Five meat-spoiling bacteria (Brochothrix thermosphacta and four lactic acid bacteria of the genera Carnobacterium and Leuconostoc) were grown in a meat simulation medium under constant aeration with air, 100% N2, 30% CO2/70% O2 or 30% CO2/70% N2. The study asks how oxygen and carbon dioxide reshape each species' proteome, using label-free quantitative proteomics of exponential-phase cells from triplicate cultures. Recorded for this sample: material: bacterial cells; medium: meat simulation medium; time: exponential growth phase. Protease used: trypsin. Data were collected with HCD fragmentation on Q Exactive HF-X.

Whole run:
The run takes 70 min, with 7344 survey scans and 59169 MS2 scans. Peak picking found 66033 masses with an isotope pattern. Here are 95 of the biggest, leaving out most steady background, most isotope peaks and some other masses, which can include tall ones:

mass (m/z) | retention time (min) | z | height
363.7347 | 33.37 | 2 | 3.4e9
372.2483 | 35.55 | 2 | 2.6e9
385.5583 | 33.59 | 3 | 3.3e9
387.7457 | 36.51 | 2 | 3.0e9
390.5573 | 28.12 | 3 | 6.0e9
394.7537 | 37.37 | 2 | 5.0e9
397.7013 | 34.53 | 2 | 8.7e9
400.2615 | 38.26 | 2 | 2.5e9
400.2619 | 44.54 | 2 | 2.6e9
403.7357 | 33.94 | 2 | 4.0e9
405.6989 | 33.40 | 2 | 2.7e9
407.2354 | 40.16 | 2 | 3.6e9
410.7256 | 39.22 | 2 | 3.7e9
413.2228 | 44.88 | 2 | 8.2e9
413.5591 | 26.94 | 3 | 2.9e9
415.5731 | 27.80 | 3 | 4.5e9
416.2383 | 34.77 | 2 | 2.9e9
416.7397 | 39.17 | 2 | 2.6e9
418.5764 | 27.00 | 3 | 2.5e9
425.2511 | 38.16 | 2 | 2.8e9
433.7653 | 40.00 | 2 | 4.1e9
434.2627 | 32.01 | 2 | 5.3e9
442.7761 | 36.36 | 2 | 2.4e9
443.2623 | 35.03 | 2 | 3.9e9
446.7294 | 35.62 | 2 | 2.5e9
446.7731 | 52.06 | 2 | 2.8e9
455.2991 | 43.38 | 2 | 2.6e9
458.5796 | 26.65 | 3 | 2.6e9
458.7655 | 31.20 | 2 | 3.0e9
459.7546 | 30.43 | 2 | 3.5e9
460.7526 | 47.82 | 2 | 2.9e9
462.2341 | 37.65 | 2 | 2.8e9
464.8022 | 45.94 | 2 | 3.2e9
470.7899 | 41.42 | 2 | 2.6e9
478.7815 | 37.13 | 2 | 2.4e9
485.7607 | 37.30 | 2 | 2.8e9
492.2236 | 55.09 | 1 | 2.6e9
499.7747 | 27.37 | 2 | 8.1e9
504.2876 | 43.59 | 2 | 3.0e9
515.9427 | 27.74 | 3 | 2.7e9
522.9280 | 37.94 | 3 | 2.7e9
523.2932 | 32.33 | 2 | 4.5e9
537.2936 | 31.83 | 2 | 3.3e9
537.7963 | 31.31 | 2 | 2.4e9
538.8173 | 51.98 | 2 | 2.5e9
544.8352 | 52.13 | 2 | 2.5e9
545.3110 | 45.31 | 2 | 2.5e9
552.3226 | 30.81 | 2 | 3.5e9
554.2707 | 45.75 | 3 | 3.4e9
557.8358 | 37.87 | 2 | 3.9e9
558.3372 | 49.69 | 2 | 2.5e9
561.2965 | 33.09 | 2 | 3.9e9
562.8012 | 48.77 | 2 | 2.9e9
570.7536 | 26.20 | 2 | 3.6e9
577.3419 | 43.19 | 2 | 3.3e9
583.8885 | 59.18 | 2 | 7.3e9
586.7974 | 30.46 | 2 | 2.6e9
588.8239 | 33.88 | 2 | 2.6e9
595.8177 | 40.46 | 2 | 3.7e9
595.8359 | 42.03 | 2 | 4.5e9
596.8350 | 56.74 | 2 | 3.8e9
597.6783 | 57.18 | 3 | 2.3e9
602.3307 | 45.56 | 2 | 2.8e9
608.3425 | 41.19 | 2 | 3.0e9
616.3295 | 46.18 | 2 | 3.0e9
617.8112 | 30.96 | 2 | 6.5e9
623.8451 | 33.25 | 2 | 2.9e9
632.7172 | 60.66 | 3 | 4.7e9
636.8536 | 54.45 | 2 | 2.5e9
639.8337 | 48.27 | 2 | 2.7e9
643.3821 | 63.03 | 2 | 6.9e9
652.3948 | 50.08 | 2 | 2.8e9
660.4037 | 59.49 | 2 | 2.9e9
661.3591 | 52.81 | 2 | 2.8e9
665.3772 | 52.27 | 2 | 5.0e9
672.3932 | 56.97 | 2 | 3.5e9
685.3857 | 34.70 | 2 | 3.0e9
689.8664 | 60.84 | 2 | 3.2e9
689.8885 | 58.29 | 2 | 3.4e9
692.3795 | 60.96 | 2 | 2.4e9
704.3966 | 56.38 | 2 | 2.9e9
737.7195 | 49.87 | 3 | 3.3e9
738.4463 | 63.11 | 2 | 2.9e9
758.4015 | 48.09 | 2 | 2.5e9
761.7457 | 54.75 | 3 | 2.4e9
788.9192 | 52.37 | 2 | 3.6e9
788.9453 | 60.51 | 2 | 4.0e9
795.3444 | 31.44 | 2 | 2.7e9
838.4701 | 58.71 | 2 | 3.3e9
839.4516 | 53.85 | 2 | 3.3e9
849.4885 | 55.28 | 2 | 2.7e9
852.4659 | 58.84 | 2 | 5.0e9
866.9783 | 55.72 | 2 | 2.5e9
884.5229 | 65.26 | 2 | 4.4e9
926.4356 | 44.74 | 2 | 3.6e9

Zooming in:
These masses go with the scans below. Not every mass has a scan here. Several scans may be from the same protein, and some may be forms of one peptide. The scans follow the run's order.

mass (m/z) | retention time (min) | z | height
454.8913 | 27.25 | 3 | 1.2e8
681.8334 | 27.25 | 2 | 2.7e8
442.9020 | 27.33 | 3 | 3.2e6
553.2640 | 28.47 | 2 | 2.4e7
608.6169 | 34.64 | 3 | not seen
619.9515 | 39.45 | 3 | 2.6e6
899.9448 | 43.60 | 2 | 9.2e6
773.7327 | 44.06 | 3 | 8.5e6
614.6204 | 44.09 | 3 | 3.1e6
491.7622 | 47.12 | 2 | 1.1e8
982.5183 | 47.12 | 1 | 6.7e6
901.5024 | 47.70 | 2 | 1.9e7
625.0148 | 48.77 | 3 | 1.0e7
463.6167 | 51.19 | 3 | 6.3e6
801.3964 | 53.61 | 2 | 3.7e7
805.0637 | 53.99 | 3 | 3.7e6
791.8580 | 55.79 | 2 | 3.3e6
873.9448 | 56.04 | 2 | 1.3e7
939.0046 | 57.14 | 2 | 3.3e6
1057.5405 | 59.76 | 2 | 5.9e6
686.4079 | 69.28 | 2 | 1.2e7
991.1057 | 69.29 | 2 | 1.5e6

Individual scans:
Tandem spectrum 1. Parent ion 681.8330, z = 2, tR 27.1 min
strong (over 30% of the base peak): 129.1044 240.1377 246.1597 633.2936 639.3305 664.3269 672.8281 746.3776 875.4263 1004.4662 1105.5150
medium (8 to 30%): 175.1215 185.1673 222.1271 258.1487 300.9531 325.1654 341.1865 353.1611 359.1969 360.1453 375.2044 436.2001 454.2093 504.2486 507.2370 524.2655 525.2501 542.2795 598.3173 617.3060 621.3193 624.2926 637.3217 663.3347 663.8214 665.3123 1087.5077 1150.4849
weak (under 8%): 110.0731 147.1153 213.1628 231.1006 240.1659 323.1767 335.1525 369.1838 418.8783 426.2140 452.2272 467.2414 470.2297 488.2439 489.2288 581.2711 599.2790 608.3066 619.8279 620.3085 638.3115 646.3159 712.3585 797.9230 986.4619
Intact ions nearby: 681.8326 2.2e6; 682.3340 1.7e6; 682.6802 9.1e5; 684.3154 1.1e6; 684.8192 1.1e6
Suggested sequence: EKTEEIEEEAR
Match probability: 0.99
Protein: Global transcriptional regulator CodY (codY, A0A1D2KW56)
Ions assigned:
- y1, 175.1215
- TE internal, 231.1006
- b2-H2O, 240.1377
- y2, 246.1597
- b2, 258.1487
- b3-H2O, 341.1865
- b3, 359.1969
- TEE internal, 360.1453
- y3, 375.2044
- b4-H2O, 470.2297
- b4, 488.2439
- y4, 504.2486
- b5-H2O, 599.2790
- y10-H2O 2+, 608.3066
- y10 2+, 617.3060
- y5, 633.2936
- precursor-H2O 2+, 672.8281
- b6-H2O, 712.3585
- y6, 746.3776
- y7, 875.4263
- y8-H2O, 986.4619
- y8, 1004.4662
- y9-H2O, 1087.5077
- y9, 1105.5150

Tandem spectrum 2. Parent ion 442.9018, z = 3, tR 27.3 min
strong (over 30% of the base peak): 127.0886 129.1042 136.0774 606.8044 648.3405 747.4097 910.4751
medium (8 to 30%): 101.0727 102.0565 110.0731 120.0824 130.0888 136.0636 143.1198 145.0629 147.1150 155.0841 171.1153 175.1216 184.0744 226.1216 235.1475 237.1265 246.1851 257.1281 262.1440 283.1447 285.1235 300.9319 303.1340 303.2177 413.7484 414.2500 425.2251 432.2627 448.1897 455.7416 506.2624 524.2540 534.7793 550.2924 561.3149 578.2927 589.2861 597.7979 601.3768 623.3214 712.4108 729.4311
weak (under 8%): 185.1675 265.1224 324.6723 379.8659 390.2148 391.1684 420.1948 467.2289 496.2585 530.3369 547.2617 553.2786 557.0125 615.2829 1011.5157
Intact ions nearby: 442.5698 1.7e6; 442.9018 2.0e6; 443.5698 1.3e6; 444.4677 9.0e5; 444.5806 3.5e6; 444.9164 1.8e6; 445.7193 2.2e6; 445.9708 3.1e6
Suggested sequence: ATMLYQLPFN[Deamidated]K
Match probability: 0.98
Protein: tRNA(Met) cytidine acetate ligase (tmcAL, A0A2X0QKS4)
Ions assigned:
- immonium Q, 101.0727
- immonium F, 120.0824
- y1-H2O, 129.1042
- y1-NH3, 130.0888
- immonium Y, 136.0774
- y1, 147.1150
- b2-H2O, 155.0841
- y2, 262.1440
- y7 2+, 455.7416
- y4, 506.2624
- y6, 747.4097
- y7, 910.4751

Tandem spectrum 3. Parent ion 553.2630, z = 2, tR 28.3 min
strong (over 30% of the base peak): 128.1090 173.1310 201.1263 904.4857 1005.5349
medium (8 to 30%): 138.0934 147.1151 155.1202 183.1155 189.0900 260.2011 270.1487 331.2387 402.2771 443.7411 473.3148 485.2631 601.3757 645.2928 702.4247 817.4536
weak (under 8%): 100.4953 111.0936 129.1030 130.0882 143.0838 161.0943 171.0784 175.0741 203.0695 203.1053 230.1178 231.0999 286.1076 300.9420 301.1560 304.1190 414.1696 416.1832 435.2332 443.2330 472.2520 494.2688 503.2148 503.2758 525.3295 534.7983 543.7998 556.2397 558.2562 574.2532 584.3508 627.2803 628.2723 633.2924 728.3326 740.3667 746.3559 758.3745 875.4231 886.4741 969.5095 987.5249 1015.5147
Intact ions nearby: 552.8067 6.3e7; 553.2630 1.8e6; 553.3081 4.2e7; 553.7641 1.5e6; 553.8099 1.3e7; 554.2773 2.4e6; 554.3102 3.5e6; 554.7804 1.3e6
Against scan 1, the neutral mass is about 257.14 Da lighter. Recurring here: that scan's y5 and y7. Moved by the same mass: that scan's b4 to 231.0999 (b2 here).
Suggested sequence: TEEIEEEAR
Match probability: 0.90
Protein: Global transcriptional regulator CodY (codY, A0A1D2KW56)
Ions assigned:
- a2, 203.1053
- b2, 231.0999
- y5, 633.2924
- y6, 746.3559
- y7, 875.4231

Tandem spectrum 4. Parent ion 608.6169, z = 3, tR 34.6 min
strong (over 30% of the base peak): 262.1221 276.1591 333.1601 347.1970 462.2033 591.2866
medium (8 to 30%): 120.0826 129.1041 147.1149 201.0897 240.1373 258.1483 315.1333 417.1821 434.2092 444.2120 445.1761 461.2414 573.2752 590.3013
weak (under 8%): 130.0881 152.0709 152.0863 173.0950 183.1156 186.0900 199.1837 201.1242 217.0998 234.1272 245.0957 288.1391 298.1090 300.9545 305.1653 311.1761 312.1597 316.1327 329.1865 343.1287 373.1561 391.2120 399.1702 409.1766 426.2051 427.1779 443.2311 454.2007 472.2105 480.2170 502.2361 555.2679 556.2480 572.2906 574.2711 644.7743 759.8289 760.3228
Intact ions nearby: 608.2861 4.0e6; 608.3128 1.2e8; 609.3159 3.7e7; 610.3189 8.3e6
Suggested sequence: none found

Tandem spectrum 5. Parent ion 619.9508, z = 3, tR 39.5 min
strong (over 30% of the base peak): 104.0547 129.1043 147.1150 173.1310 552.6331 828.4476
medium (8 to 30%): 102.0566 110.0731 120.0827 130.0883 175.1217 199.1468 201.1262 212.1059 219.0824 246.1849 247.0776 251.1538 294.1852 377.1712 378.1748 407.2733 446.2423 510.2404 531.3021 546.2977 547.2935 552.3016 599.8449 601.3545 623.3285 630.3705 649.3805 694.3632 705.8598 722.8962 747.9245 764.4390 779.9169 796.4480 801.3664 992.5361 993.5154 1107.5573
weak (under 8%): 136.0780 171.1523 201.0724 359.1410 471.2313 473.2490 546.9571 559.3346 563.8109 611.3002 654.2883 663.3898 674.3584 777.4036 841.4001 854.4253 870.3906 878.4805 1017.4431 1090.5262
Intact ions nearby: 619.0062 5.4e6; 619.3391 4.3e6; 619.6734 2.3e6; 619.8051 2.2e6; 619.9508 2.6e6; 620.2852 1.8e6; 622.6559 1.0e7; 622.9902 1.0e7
Suggested sequence: SAGHSVDFSEM[Oxidation]ALTM[Oxidation]SR
Match probability: 0.90
Protein: Global transcriptional regulator CodY (codY, A0A1D2KW56)
Ions assigned:
- immonium E, 102.0566
- immonium M, 104.0547
- immonium H, 110.0731
- immonium F, 120.0827
- y1, 175.1217
- y4-CH4SO, 446.2423
- y4, 510.2404
- y5, 623.3285
- b7, 654.2883
- y6, 694.3632
- y7-CH4SO, 777.4036
- b8, 801.3664
- y7, 841.4001
- b9-H2O, 870.3906
- b10, 1017.4431

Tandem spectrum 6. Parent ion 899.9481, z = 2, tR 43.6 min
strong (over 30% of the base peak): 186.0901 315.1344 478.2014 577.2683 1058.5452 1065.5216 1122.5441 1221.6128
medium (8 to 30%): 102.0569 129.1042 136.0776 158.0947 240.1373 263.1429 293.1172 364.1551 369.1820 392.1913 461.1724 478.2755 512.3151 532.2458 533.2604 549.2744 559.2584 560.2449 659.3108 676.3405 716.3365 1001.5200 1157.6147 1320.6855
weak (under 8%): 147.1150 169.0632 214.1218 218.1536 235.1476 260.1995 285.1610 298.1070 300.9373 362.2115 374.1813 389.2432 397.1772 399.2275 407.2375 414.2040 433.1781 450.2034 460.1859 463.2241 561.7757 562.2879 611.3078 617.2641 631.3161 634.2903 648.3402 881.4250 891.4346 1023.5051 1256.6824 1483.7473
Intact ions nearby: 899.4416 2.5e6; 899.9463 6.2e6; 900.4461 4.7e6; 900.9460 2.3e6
Suggested sequence: NAEYVVGPSGSC[Carbamidomethyl]VAM[Oxidation]LK via the M+1 peak
Match probability: 0.90
Protein: Iron-sulfur oxidase component (lutA, A0A1D2K8Z4)
Ions assigned:
- immonium E, 102.0569
- y1-H2O, 129.1042
- immonium Y, 136.0776
- y1, 147.1150
- a2, 158.0947
- b2-NH3, 169.0632
- b2, 186.0901
- YV-CO internal, 235.1476
- y2, 260.1995
- YV internal, 263.1429
- EY internal, 293.1172
- b3-NH3, 298.1070
- b3, 315.1344
- YVV internal, 362.2115
- AEY internal, 364.1551
- y3, 407.2375
- a4, 450.2034
- b4-H2O, 460.1859
- b4-NH3, 461.1724
- AEYV internal, 463.2241
- b4, 478.2014
- y4, 478.2755
- y10 2+, 533.2604
- a5, 549.2744
- b5-H2O, 559.2584
- b5-NH3, 560.2449
- y11 2+, 561.7757
- b5, 577.2683
- y12 2+, 611.3078
- a6, 648.3402
- b6-NH3, 659.3108
- b6, 676.3405
- b7-NH3, 716.3365
- y10-CH4SO, 1001.5200
- y11-CH4SO, 1058.5452
- y10, 1065.5216
- y11, 1122.5441
- y12-CH4SO, 1157.6147
- y12, 1221.6128
- y13-CH4SO, 1256.6824
- y13, 1320.6855
- y14, 1483.7473

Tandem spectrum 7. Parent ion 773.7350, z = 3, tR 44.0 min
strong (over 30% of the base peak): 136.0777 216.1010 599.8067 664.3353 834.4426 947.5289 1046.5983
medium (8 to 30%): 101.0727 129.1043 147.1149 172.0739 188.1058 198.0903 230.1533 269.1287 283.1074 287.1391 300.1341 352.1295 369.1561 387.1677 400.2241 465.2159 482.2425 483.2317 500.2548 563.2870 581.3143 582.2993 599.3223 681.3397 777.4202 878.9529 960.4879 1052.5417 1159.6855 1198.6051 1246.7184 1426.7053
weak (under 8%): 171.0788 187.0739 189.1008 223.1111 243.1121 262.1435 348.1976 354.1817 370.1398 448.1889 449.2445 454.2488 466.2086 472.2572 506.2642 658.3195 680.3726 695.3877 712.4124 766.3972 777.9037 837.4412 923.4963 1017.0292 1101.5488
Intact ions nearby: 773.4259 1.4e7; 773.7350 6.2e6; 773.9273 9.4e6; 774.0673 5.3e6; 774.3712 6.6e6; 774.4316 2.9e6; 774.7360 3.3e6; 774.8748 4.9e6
Suggested sequence: NTALYTTKPNYESGVAYAIDK
Match probability: 0.99
Protein: Cof-type HAD-IIB family hydrolase (CNY62_03875, A0A1D2L2V6)
Ions assigned:
- y1-H2O, 129.1043
- immonium Y, 136.0777
- y1, 147.1149
- a2, 188.1058
- b2-H2O, 198.0903
- b2, 216.1010
- y2, 262.1435
- b3-H2O, 269.1287
- b3, 287.1391
- ALY internal, 348.1976
- b4, 400.2241
- TALY internal, 449.2445
- b5, 563.2870
- b6, 664.3353
- y6, 680.3726
- y14 2+, 777.9037
- y16 2+, 878.9529
- y9, 923.4963
- y17 2+, 960.4879
- y18 2+, 1017.0292
- y10, 1052.5417
- y13, 1426.7053
Another precursor seems to contribute: GEYPTYAHSFFTK (2+), giving b2 187.0739, y6 766.3972, y7 837.4412, y9 1101.5488, y10 1198.6051

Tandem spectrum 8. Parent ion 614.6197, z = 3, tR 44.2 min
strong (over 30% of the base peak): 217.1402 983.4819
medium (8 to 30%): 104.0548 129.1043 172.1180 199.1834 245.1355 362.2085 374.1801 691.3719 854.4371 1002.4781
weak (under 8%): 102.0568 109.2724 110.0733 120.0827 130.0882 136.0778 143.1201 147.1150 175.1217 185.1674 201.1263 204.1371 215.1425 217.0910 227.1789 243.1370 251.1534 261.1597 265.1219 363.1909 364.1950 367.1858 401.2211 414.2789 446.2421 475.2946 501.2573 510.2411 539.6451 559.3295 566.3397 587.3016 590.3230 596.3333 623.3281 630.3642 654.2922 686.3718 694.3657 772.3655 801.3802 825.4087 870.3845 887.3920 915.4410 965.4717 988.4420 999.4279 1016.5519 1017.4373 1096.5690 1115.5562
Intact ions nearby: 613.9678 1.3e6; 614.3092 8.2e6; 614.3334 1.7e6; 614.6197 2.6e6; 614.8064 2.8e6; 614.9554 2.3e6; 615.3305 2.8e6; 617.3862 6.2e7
Against scan 5, this peptide measures about 15.99 Da lighter. Recurring here: that scan's b7, b10, y1, y4, y5 and y6. Shifted by that mass: that scan's y7 to 825.4087.
Suggested sequence: SAGHSVDFSEMALTM[Oxidation]SR
Match probability: 0.90
Protein: Global transcriptional regulator CodY (codY, A0A1D2KW56)
Ions assigned:
- immonium E, 102.0568
- immonium M, 104.0548
- immonium H, 110.0733
- immonium F, 120.0827
- y1, 175.1217
- y4-CH4SO, 446.2421
- y4, 510.2411
- y5-CH4SO, 559.3295
- y5, 623.3281
- y6-CH4SO, 630.3642
- b7, 654.2922
- y6, 694.3657
- y7, 825.4087
- b9-H2O, 870.3845
- b10-H2O, 999.4279
- b10, 1017.4373

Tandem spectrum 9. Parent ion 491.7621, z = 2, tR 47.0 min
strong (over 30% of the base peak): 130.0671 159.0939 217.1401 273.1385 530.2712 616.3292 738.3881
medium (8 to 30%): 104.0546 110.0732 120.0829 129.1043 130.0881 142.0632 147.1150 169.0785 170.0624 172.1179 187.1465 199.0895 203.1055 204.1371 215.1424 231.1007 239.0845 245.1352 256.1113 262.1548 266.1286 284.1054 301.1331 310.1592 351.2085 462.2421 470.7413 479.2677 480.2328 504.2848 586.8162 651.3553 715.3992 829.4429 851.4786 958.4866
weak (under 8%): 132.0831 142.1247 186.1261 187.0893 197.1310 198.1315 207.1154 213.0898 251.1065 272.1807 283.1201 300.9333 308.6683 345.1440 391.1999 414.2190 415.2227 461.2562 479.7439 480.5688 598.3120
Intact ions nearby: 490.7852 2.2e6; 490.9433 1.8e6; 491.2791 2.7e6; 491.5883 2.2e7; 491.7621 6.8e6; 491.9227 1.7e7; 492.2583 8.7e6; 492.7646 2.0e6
Suggested sequence: MISFIESR
Match probability: 0.99
Protein: Global transcriptional regulator CodY (codY, A0A1D2KW56)
Ions assigned:
- immonium M, 104.0546
- immonium F, 120.0829
- a2, 217.1401
- b2, 245.1352
- y2, 262.1548
- y3, 391.1999
- y4, 504.2848
- y5, 651.3553
- y6, 738.3881
- y7, 851.4786
Another precursor seems to contribute: NWLTENVHQFGK (3+), giving y1 147.1150, y2 204.1371, b2 301.1331, y3 351.2085, b3 414.2190, y4 479.2677, y5 616.3292, y6 715.3992, y7 829.4429, y8 958.4866

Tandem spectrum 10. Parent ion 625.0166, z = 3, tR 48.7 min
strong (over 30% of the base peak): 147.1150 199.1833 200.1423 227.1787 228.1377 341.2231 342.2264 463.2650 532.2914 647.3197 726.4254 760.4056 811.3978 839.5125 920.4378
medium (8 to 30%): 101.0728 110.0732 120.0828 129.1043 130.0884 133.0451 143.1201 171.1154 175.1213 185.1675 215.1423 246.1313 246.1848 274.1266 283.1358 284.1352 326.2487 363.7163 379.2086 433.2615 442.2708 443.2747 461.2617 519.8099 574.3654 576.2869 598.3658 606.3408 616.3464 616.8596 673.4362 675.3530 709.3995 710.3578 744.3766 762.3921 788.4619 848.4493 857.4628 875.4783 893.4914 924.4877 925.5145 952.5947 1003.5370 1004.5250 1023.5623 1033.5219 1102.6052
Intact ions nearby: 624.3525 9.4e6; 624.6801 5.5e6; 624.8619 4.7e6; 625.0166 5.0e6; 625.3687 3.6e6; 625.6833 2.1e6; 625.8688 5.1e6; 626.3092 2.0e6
Suggested sequence: KLENIQIIC[Carbamidomethyl]LN[Deamidated]GAQTR via the M+1 peak
Match probability: 0.75
Protein: Cof-type HAD-IIB family hydrolase (CNY62_03875, A0A1D2L2V6), if the peptide is right
Ions assigned:
- immonium Q, 101.0728
- immonium C(cam), 133.0451
- y1, 175.1213
- b6 2+, 363.7163
- y5, 532.2914
- b5, 598.3658
- y6, 647.3197
- b6-NH3, 709.3995
- b6, 726.4254
- y7, 760.4056
- b7, 839.5125
- y8, 920.4378
- b8, 952.5947
- y9, 1033.5219

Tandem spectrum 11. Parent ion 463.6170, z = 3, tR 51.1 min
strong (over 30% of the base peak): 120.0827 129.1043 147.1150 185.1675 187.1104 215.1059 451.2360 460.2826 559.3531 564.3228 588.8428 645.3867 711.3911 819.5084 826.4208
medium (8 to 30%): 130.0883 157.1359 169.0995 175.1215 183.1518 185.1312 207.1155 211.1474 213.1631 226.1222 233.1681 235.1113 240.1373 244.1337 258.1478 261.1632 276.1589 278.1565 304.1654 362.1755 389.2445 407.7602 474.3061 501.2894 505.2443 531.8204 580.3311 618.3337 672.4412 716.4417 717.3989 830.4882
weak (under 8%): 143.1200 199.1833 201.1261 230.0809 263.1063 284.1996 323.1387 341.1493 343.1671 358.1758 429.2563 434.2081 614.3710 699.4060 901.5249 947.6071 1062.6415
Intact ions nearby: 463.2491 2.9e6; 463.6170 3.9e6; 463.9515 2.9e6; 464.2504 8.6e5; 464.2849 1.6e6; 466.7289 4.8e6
Suggested sequence: VLNDKFLVALEK
Match probability: 0.99
Protein: Global transcriptional regulator CodY (codY, A0A1D2KW56)
Ions assigned:
- immonium F, 120.0827
- y1-H2O, 129.1043
- y1-NH3, 130.0883
- y1, 147.1150
- AL-CO internal, 157.1359
- AL internal, 185.1312
- a2, 185.1675
- b2, 213.1631
- ND internal, 230.0809
- FL-CO internal, 233.1681
- DK internal, 244.1337
- y2-H2O, 258.1478
- FL internal, 261.1632
- y2, 276.1589
- LVA internal, 284.1996
- LND internal, 343.1671
- NDK internal, 358.1758
- y3, 389.2445
- y4, 460.2826
- y8 2+, 474.3061
- NDKF internal, 505.2443
- y9 2+, 531.8204
- y5, 559.3531
- y10-NH3 2+, 580.3311
- y10 2+, 588.8428
- y11 2+, 645.3867
- y6, 672.4412
- b6, 717.3989
- y7, 819.5084
- b7, 830.4882
- y8, 947.6071
- y9, 1062.6415
Another precursor seems to contribute: VDFIFER (2+), giving y1 175.1215, b2 215.1059, y2 304.1654, b3 362.1755, y3 451.2360, y4 564.3228, y5 711.3911, y6 826.4208

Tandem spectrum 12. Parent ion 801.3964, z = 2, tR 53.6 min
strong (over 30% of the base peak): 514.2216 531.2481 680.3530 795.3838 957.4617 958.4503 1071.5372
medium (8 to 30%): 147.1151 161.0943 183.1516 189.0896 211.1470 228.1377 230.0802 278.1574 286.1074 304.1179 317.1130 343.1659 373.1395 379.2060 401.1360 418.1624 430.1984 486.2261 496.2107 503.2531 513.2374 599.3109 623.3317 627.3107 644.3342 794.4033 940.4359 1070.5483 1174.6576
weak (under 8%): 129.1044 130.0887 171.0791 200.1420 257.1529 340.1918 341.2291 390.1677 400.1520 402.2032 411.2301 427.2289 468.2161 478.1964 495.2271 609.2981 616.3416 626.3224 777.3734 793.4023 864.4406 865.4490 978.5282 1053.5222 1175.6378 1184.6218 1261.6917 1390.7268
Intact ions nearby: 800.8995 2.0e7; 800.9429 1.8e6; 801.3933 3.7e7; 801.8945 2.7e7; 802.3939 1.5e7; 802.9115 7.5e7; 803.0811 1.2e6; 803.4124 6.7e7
Suggested sequence: unassigned

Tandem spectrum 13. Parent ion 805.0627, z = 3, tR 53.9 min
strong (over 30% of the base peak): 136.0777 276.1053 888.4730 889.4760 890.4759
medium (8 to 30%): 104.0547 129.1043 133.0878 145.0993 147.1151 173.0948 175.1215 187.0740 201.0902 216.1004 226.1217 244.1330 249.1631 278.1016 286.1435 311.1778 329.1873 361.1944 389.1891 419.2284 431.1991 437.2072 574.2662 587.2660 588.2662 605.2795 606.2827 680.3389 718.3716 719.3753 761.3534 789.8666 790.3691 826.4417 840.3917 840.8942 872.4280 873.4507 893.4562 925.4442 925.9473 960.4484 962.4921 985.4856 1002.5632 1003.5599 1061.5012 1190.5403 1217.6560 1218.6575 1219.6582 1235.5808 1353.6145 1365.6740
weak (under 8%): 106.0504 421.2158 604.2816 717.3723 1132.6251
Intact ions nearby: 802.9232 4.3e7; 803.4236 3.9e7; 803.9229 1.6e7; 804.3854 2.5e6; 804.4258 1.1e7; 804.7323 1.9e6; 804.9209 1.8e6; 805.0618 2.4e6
Suggested sequence: EGVYLGLTGPAYETGSEIHMMR via the M+2 peak
Match probability: 0.99
Protein: Purine nucleoside phosphorylase (CNY62_09720, A0A1D2LDV5)
Ions assigned:
- immonium M, 104.0547
- immonium Y, 136.0777
- y1, 175.1215
- b2, 187.0740
- GPA internal, 226.1217
- b3, 286.1435
- GLTG internal, 329.1873
- GPAY internal, 389.1891
- b4-H2O, 431.1991
- y3, 437.2072
- y4, 574.2662
- y10-NH3 2+, 587.2660
- y13 2+, 761.3534
- y14 2+, 789.8666
- y14 2+ isotope, 790.3691
- y15 2+, 840.3917
- y15 2+ isotope, 840.8942
- b9, 890.4759
- y17 2+, 925.4442
- y17 2+ isotope, 925.9473
- y8, 960.4484
- y9, 1061.5012
- y10, 1190.5403
- y11, 1353.6145

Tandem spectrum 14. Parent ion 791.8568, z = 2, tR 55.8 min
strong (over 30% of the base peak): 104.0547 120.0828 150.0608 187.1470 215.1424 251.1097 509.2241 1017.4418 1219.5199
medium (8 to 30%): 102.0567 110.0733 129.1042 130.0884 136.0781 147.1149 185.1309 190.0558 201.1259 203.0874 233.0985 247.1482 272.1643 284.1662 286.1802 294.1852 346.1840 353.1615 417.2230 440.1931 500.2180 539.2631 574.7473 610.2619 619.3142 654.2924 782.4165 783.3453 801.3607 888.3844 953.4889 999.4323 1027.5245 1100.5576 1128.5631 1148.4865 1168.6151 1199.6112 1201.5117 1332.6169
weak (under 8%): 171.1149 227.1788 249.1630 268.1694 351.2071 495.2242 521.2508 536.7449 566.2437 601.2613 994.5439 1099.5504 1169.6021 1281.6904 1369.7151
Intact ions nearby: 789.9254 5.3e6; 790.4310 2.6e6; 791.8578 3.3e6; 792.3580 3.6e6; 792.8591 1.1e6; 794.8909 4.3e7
Compared with scan 8, this peptide measures about 259.14 Da lighter. Shared peaks include scan 8's b7 and b10. Moved by the same mass: that scan's y4 to 251.1097 (y2 here).
Suggested sequence: SAGHSVDFSEMALTM
Match probability: 0.99
Protein: Global transcriptional regulator CodY (codY, A0A1D2KW56)
Ions assigned:
- immonium E, 102.0567
- immonium M, 104.0547
- immonium H, 110.0733
- immonium F, 120.0828
- y1, 150.0608
- AL internal, 185.1309
- LT-CO internal, 187.1470
- MA internal, 203.0874
- LT internal, 215.1424
- y2-H2O, 233.0985
- y2, 251.1097
- ALT-H2O internal, 268.1694
- ALT internal, 286.1802
- y3-H2O, 346.1840
- b4, 353.1615
- y4-H2O, 417.2230
- b5, 440.1931
- b10-H2O 2+, 500.2180
- b10 2+, 509.2241
- b6-H2O, 521.2508
- b6, 539.2631
- b11 2+, 574.7473
- b12-H2O 2+, 601.2613
- b12 2+, 610.2619
- b7, 654.2924
- precursor-NH3 2+, 783.3453
- b8, 801.3607
- b9, 888.3844
- b10-H2O, 999.4323
- b10, 1017.4418
- b11, 1148.4865
- b12-H2O, 1201.5117
- b12, 1219.5199
- b13, 1332.6169

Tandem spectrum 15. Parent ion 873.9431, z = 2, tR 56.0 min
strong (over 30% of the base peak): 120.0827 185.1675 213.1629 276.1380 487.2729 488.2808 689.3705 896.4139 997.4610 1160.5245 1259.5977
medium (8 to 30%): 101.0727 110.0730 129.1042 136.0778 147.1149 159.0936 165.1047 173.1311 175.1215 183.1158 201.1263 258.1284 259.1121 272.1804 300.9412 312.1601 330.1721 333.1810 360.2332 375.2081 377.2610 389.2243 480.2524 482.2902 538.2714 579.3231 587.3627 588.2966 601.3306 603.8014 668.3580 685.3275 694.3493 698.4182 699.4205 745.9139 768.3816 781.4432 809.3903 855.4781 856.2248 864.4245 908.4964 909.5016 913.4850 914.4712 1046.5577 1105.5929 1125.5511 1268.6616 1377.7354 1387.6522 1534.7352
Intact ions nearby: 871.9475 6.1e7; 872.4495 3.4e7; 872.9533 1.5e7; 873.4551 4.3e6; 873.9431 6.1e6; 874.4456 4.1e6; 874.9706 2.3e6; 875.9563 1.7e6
Suggested sequence: VIFQVYTSDDVFGEK
Match probability: 0.99
Protein: Cof-type HAD-IIB family hydrolase (CNY62_03875, A0A1D2L2V6)
Ions assigned:
- immonium Q, 101.0727
- immonium F, 120.0827
- y1-H2O, 129.1042
- immonium Y, 136.0778
- y1, 147.1149
- a2, 185.1675
- b2, 213.1629
- FQ internal, 276.1380
- y3, 333.1810
- b3, 360.2332
- FQV internal, 375.2081
- IFQ internal, 389.2243
- y4, 480.2524
- FQVY internal, 538.2714
- y5, 579.3231
- b5, 587.3627
- y12-H2O 2+, 685.3275
- y6, 694.3493
- y8, 896.4139
- y9, 997.4610
- y10, 1160.5245
- y11, 1259.5977
- y12, 1387.6522
- y13, 1534.7352

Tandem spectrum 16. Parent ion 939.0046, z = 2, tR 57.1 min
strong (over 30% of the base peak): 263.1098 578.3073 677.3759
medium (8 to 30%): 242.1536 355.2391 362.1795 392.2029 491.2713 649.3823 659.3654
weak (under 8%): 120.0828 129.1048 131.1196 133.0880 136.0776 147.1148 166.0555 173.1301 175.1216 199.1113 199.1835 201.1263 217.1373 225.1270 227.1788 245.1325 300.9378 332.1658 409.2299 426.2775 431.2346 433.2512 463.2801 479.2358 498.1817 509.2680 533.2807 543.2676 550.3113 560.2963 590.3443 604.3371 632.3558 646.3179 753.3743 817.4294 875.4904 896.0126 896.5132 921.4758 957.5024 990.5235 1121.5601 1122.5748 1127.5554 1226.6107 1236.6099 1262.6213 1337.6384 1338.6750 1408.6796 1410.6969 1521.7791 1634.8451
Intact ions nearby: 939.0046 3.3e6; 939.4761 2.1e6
Suggested sequence: IQLIATDMDGTLLGSEAK via the M+1 peak
Match probability: 0.99
Protein: Cof-type HAD-IIB family hydrolase (CNY62_03875, A0A1D2L2V6)
Ions assigned:
- y1-H2O, 129.1048
- y1, 147.1148
- y2-NH3, 201.1263
- b2-NH3, 225.1270
- b2, 242.1536
- b3, 355.2391
- y6, 604.3371
- y9, 875.4904
- y10, 990.5235
- y11, 1121.5601
- y12, 1236.6099
- y13, 1337.6384
- y14, 1408.6796
- y15, 1521.7791
- y16, 1634.8451

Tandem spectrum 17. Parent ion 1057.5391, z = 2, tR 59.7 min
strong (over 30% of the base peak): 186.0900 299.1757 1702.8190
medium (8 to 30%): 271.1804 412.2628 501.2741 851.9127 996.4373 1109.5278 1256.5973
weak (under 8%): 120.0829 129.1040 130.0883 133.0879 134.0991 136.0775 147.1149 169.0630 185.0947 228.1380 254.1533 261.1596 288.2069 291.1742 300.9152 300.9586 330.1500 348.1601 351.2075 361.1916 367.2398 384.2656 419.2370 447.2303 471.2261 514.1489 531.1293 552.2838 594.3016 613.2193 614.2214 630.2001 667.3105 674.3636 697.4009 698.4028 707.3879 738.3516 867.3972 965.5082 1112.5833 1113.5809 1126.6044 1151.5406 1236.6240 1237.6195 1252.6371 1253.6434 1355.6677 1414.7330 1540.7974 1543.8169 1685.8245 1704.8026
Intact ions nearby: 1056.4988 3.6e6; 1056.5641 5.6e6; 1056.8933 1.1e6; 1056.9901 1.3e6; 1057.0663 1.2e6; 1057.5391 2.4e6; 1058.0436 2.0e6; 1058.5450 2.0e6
Suggested sequence: ANLLPSYVFLEEADYQNK
Match probability: 0.99
Protein: NAD(P)H-dependent oxidoreductase (CNY62_03460, A0A1D2L2L5)
Ions assigned:
- immonium F, 120.0829
- y1-H2O, 129.1040
- y1-NH3, 130.0883
- immonium Y, 136.0775
- y1, 147.1149
- b2-NH3, 169.0630
- PS internal, 185.0947
- b2, 186.0900
- NL internal, 228.1380
- y2, 261.1596
- a3, 271.1804
- b3, 299.1757
- PSY-H2O internal, 330.1500
- PSY internal, 348.1601
- a4, 384.2656
- b4, 412.2628
- PSYV internal, 447.2303
- y4, 552.2838
- PSYVF internal, 594.3016
- y5, 667.3105
- PSYVFL internal, 707.3879
- y6, 738.3516
- y14 2+, 851.9127
- y7, 867.3972
- y8, 996.4373
- y9, 1109.5278
- y10, 1256.5973
- y11, 1355.6677
- y14, 1702.8190

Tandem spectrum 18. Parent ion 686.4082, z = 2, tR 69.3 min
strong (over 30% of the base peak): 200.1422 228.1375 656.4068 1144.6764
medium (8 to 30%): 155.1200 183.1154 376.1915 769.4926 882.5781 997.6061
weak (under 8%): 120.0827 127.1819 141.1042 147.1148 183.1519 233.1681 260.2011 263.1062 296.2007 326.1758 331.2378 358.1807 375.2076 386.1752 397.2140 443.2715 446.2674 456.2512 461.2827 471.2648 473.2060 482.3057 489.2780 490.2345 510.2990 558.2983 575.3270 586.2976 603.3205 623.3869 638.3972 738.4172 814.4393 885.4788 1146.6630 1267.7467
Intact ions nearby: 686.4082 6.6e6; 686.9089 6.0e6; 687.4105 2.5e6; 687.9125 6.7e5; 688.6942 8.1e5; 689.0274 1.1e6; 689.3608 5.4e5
Suggested sequence: NIFDLLPIDALK
Match probability: 0.99
Protein: NAD(P)H-dependent oxidoreductase (CNY62_03460, A0A1D2L2L5)
Ions assigned:
- immonium F, 120.0827
- y1, 147.1148
- a2, 200.1422
- b2, 228.1375
- y2, 260.2011
- FD internal, 263.1062
- PID internal, 326.1758
- y3, 331.2378
- b3-NH3, 358.1807
- b3, 375.2076
- IFD internal, 376.1915
- PIDA internal, 397.2140
- y4, 446.2674
- b4-NH3, 473.2060
- IFDL internal, 489.2780
- b4, 490.2345
- PIDAL internal, 510.2990
- a5, 575.3270
- b5-NH3, 586.2976
- b5, 603.3205
- y6-H2O, 638.3972
- y6, 656.4068
- y7, 769.4926
- y8, 882.5781
- y9, 997.6061
- y10, 1144.6764

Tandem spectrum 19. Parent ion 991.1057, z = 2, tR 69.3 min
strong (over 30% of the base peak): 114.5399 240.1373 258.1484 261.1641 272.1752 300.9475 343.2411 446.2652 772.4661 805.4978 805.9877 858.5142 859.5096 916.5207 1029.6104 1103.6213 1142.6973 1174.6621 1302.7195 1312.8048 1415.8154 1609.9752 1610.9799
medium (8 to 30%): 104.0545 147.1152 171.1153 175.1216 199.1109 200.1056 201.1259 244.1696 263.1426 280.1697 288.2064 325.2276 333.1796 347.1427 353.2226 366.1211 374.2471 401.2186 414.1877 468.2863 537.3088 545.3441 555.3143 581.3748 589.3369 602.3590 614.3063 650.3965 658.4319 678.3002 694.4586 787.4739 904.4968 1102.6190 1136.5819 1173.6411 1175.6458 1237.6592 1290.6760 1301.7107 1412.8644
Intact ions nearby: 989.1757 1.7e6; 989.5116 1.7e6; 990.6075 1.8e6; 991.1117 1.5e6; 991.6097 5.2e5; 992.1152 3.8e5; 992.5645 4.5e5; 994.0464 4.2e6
Suggested sequence: IGSLPTVGLILGSGLGVLADK via the M+1 peak
Match probability: 0.99
Protein: Purine nucleoside phosphorylase (CNY62_09720, A0A1D2LDV5)
Ions assigned:
- y1, 147.1152
- b2, 171.1153
- b3-H2O, 240.1373
- b3, 258.1484
- y3, 333.1796
- b4-H2O, 353.2226
- y4, 446.2652
- b5, 468.2863
- y5, 545.3441
- PTVGLI internal, 581.3748
- y6, 602.3590
- b7-H2O, 650.3965
- y8, 772.4661
- y17 2+, 805.4978
- y9, 859.5096
- y10, 916.5207
- y11, 1029.6104
- y12, 1142.6973
- y14, 1312.8048
- y17, 1609.9752
- y17 isotope, 1610.9799

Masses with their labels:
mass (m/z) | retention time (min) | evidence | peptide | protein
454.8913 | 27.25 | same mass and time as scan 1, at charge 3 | EKTEEIEEEAR | codY
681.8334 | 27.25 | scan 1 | EKTEEIEEEAR | codY
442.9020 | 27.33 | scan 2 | ATMLYQLPFN[Deamidated]K | tmcAL
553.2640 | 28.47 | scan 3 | TEEIEEEAR | codY
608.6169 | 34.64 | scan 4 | unknown | -
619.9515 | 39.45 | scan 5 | SAGHSVDFSEM[Oxidation]ALTM[Oxidation]SR | codY
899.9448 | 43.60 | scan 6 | NAEYVVGPSGSC[Carbamidomethyl]VAM[Oxidation]LK via the M+1 peak | lutA
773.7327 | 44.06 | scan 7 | NTALYTTKPNYESGVAYAIDK | Cof-type HAD-IIB family hydrolase (A0A1D2L2V6)
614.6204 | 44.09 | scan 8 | SAGHSVDFSEMALTM[Oxidation]SR | codY
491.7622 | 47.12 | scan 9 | MISFIESR | codY
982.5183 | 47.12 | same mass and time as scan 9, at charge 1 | MISFIESR | codY
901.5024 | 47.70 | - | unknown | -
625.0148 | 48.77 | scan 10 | KLENIQIIC[Carbamidomethyl]LN[Deamidated]GAQTR via the M+1 peak (uncertain) | Cof-type HAD-IIB family hydrolase (A0A1D2L2V6), if the peptide is right
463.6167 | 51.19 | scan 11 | VLNDKFLVALEK | codY
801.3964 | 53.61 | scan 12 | unknown | -
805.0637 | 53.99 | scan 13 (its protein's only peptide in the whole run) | EGVYLGLTGPAYETGSEIHMMR via the M+2 peak | Purine nucleoside phosphorylase (A0A1D2LDV5) (rests on one peptide)
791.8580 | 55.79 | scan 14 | SAGHSVDFSEMALTM | codY
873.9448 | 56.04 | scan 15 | VIFQVYTSDDVFGEK | Cof-type HAD-IIB family hydrolase (A0A1D2L2V6)
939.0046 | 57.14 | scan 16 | IQLIATDMDGTLLGSEAK via the M+1 peak | Cof-type HAD-IIB family hydrolase (A0A1D2L2V6)
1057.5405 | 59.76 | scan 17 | ANLLPSYVFLEEADYQNK | NAD(P)H-dependent oxidoreductase (A0A1D2L2L5)
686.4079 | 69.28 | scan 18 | NIFDLLPIDALK | NAD(P)H-dependent oxidoreductase (A0A1D2L2L5)
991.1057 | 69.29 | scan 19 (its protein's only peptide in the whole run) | IGSLPTVGLILGSGLGVLADK via the M+1 peak | Purine nucleoside phosphorylase (A0A1D2LDV5) (rests on one peptide)

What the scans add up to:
- Scans 1, 3, 5, 8, 9, 11 and 14: 6 peptides of Global transcriptional regulator CodY (codY, A0A1D2KW56). These scans cover residues 19-35, 64-71, 159-169 and 246-257 of its 260 residues.
- Scans 7, 15 and 16: 3 peptides of Cof-type HAD-IIB family hydrolase (CNY62_03875, A0A1D2L2V6). These scans cover residues 2-19, 101-115 and 264-284 of its 290 residues. Scan 10 may belong here too.
- Scans 13 and 19: 2 peptides of Purine nucleoside phosphorylase (CNY62_09720, A0A1D2LDV5). These scans cover residues 16-36 and 180-201 of its 271 residues.
- Scans 17 and 18: 2 peptides of NAD(P)H-dependent oxidoreductase (CNY62_03460, A0A1D2L2L5). These scans cover residues 90-101 and 133-150 of its 176 residues.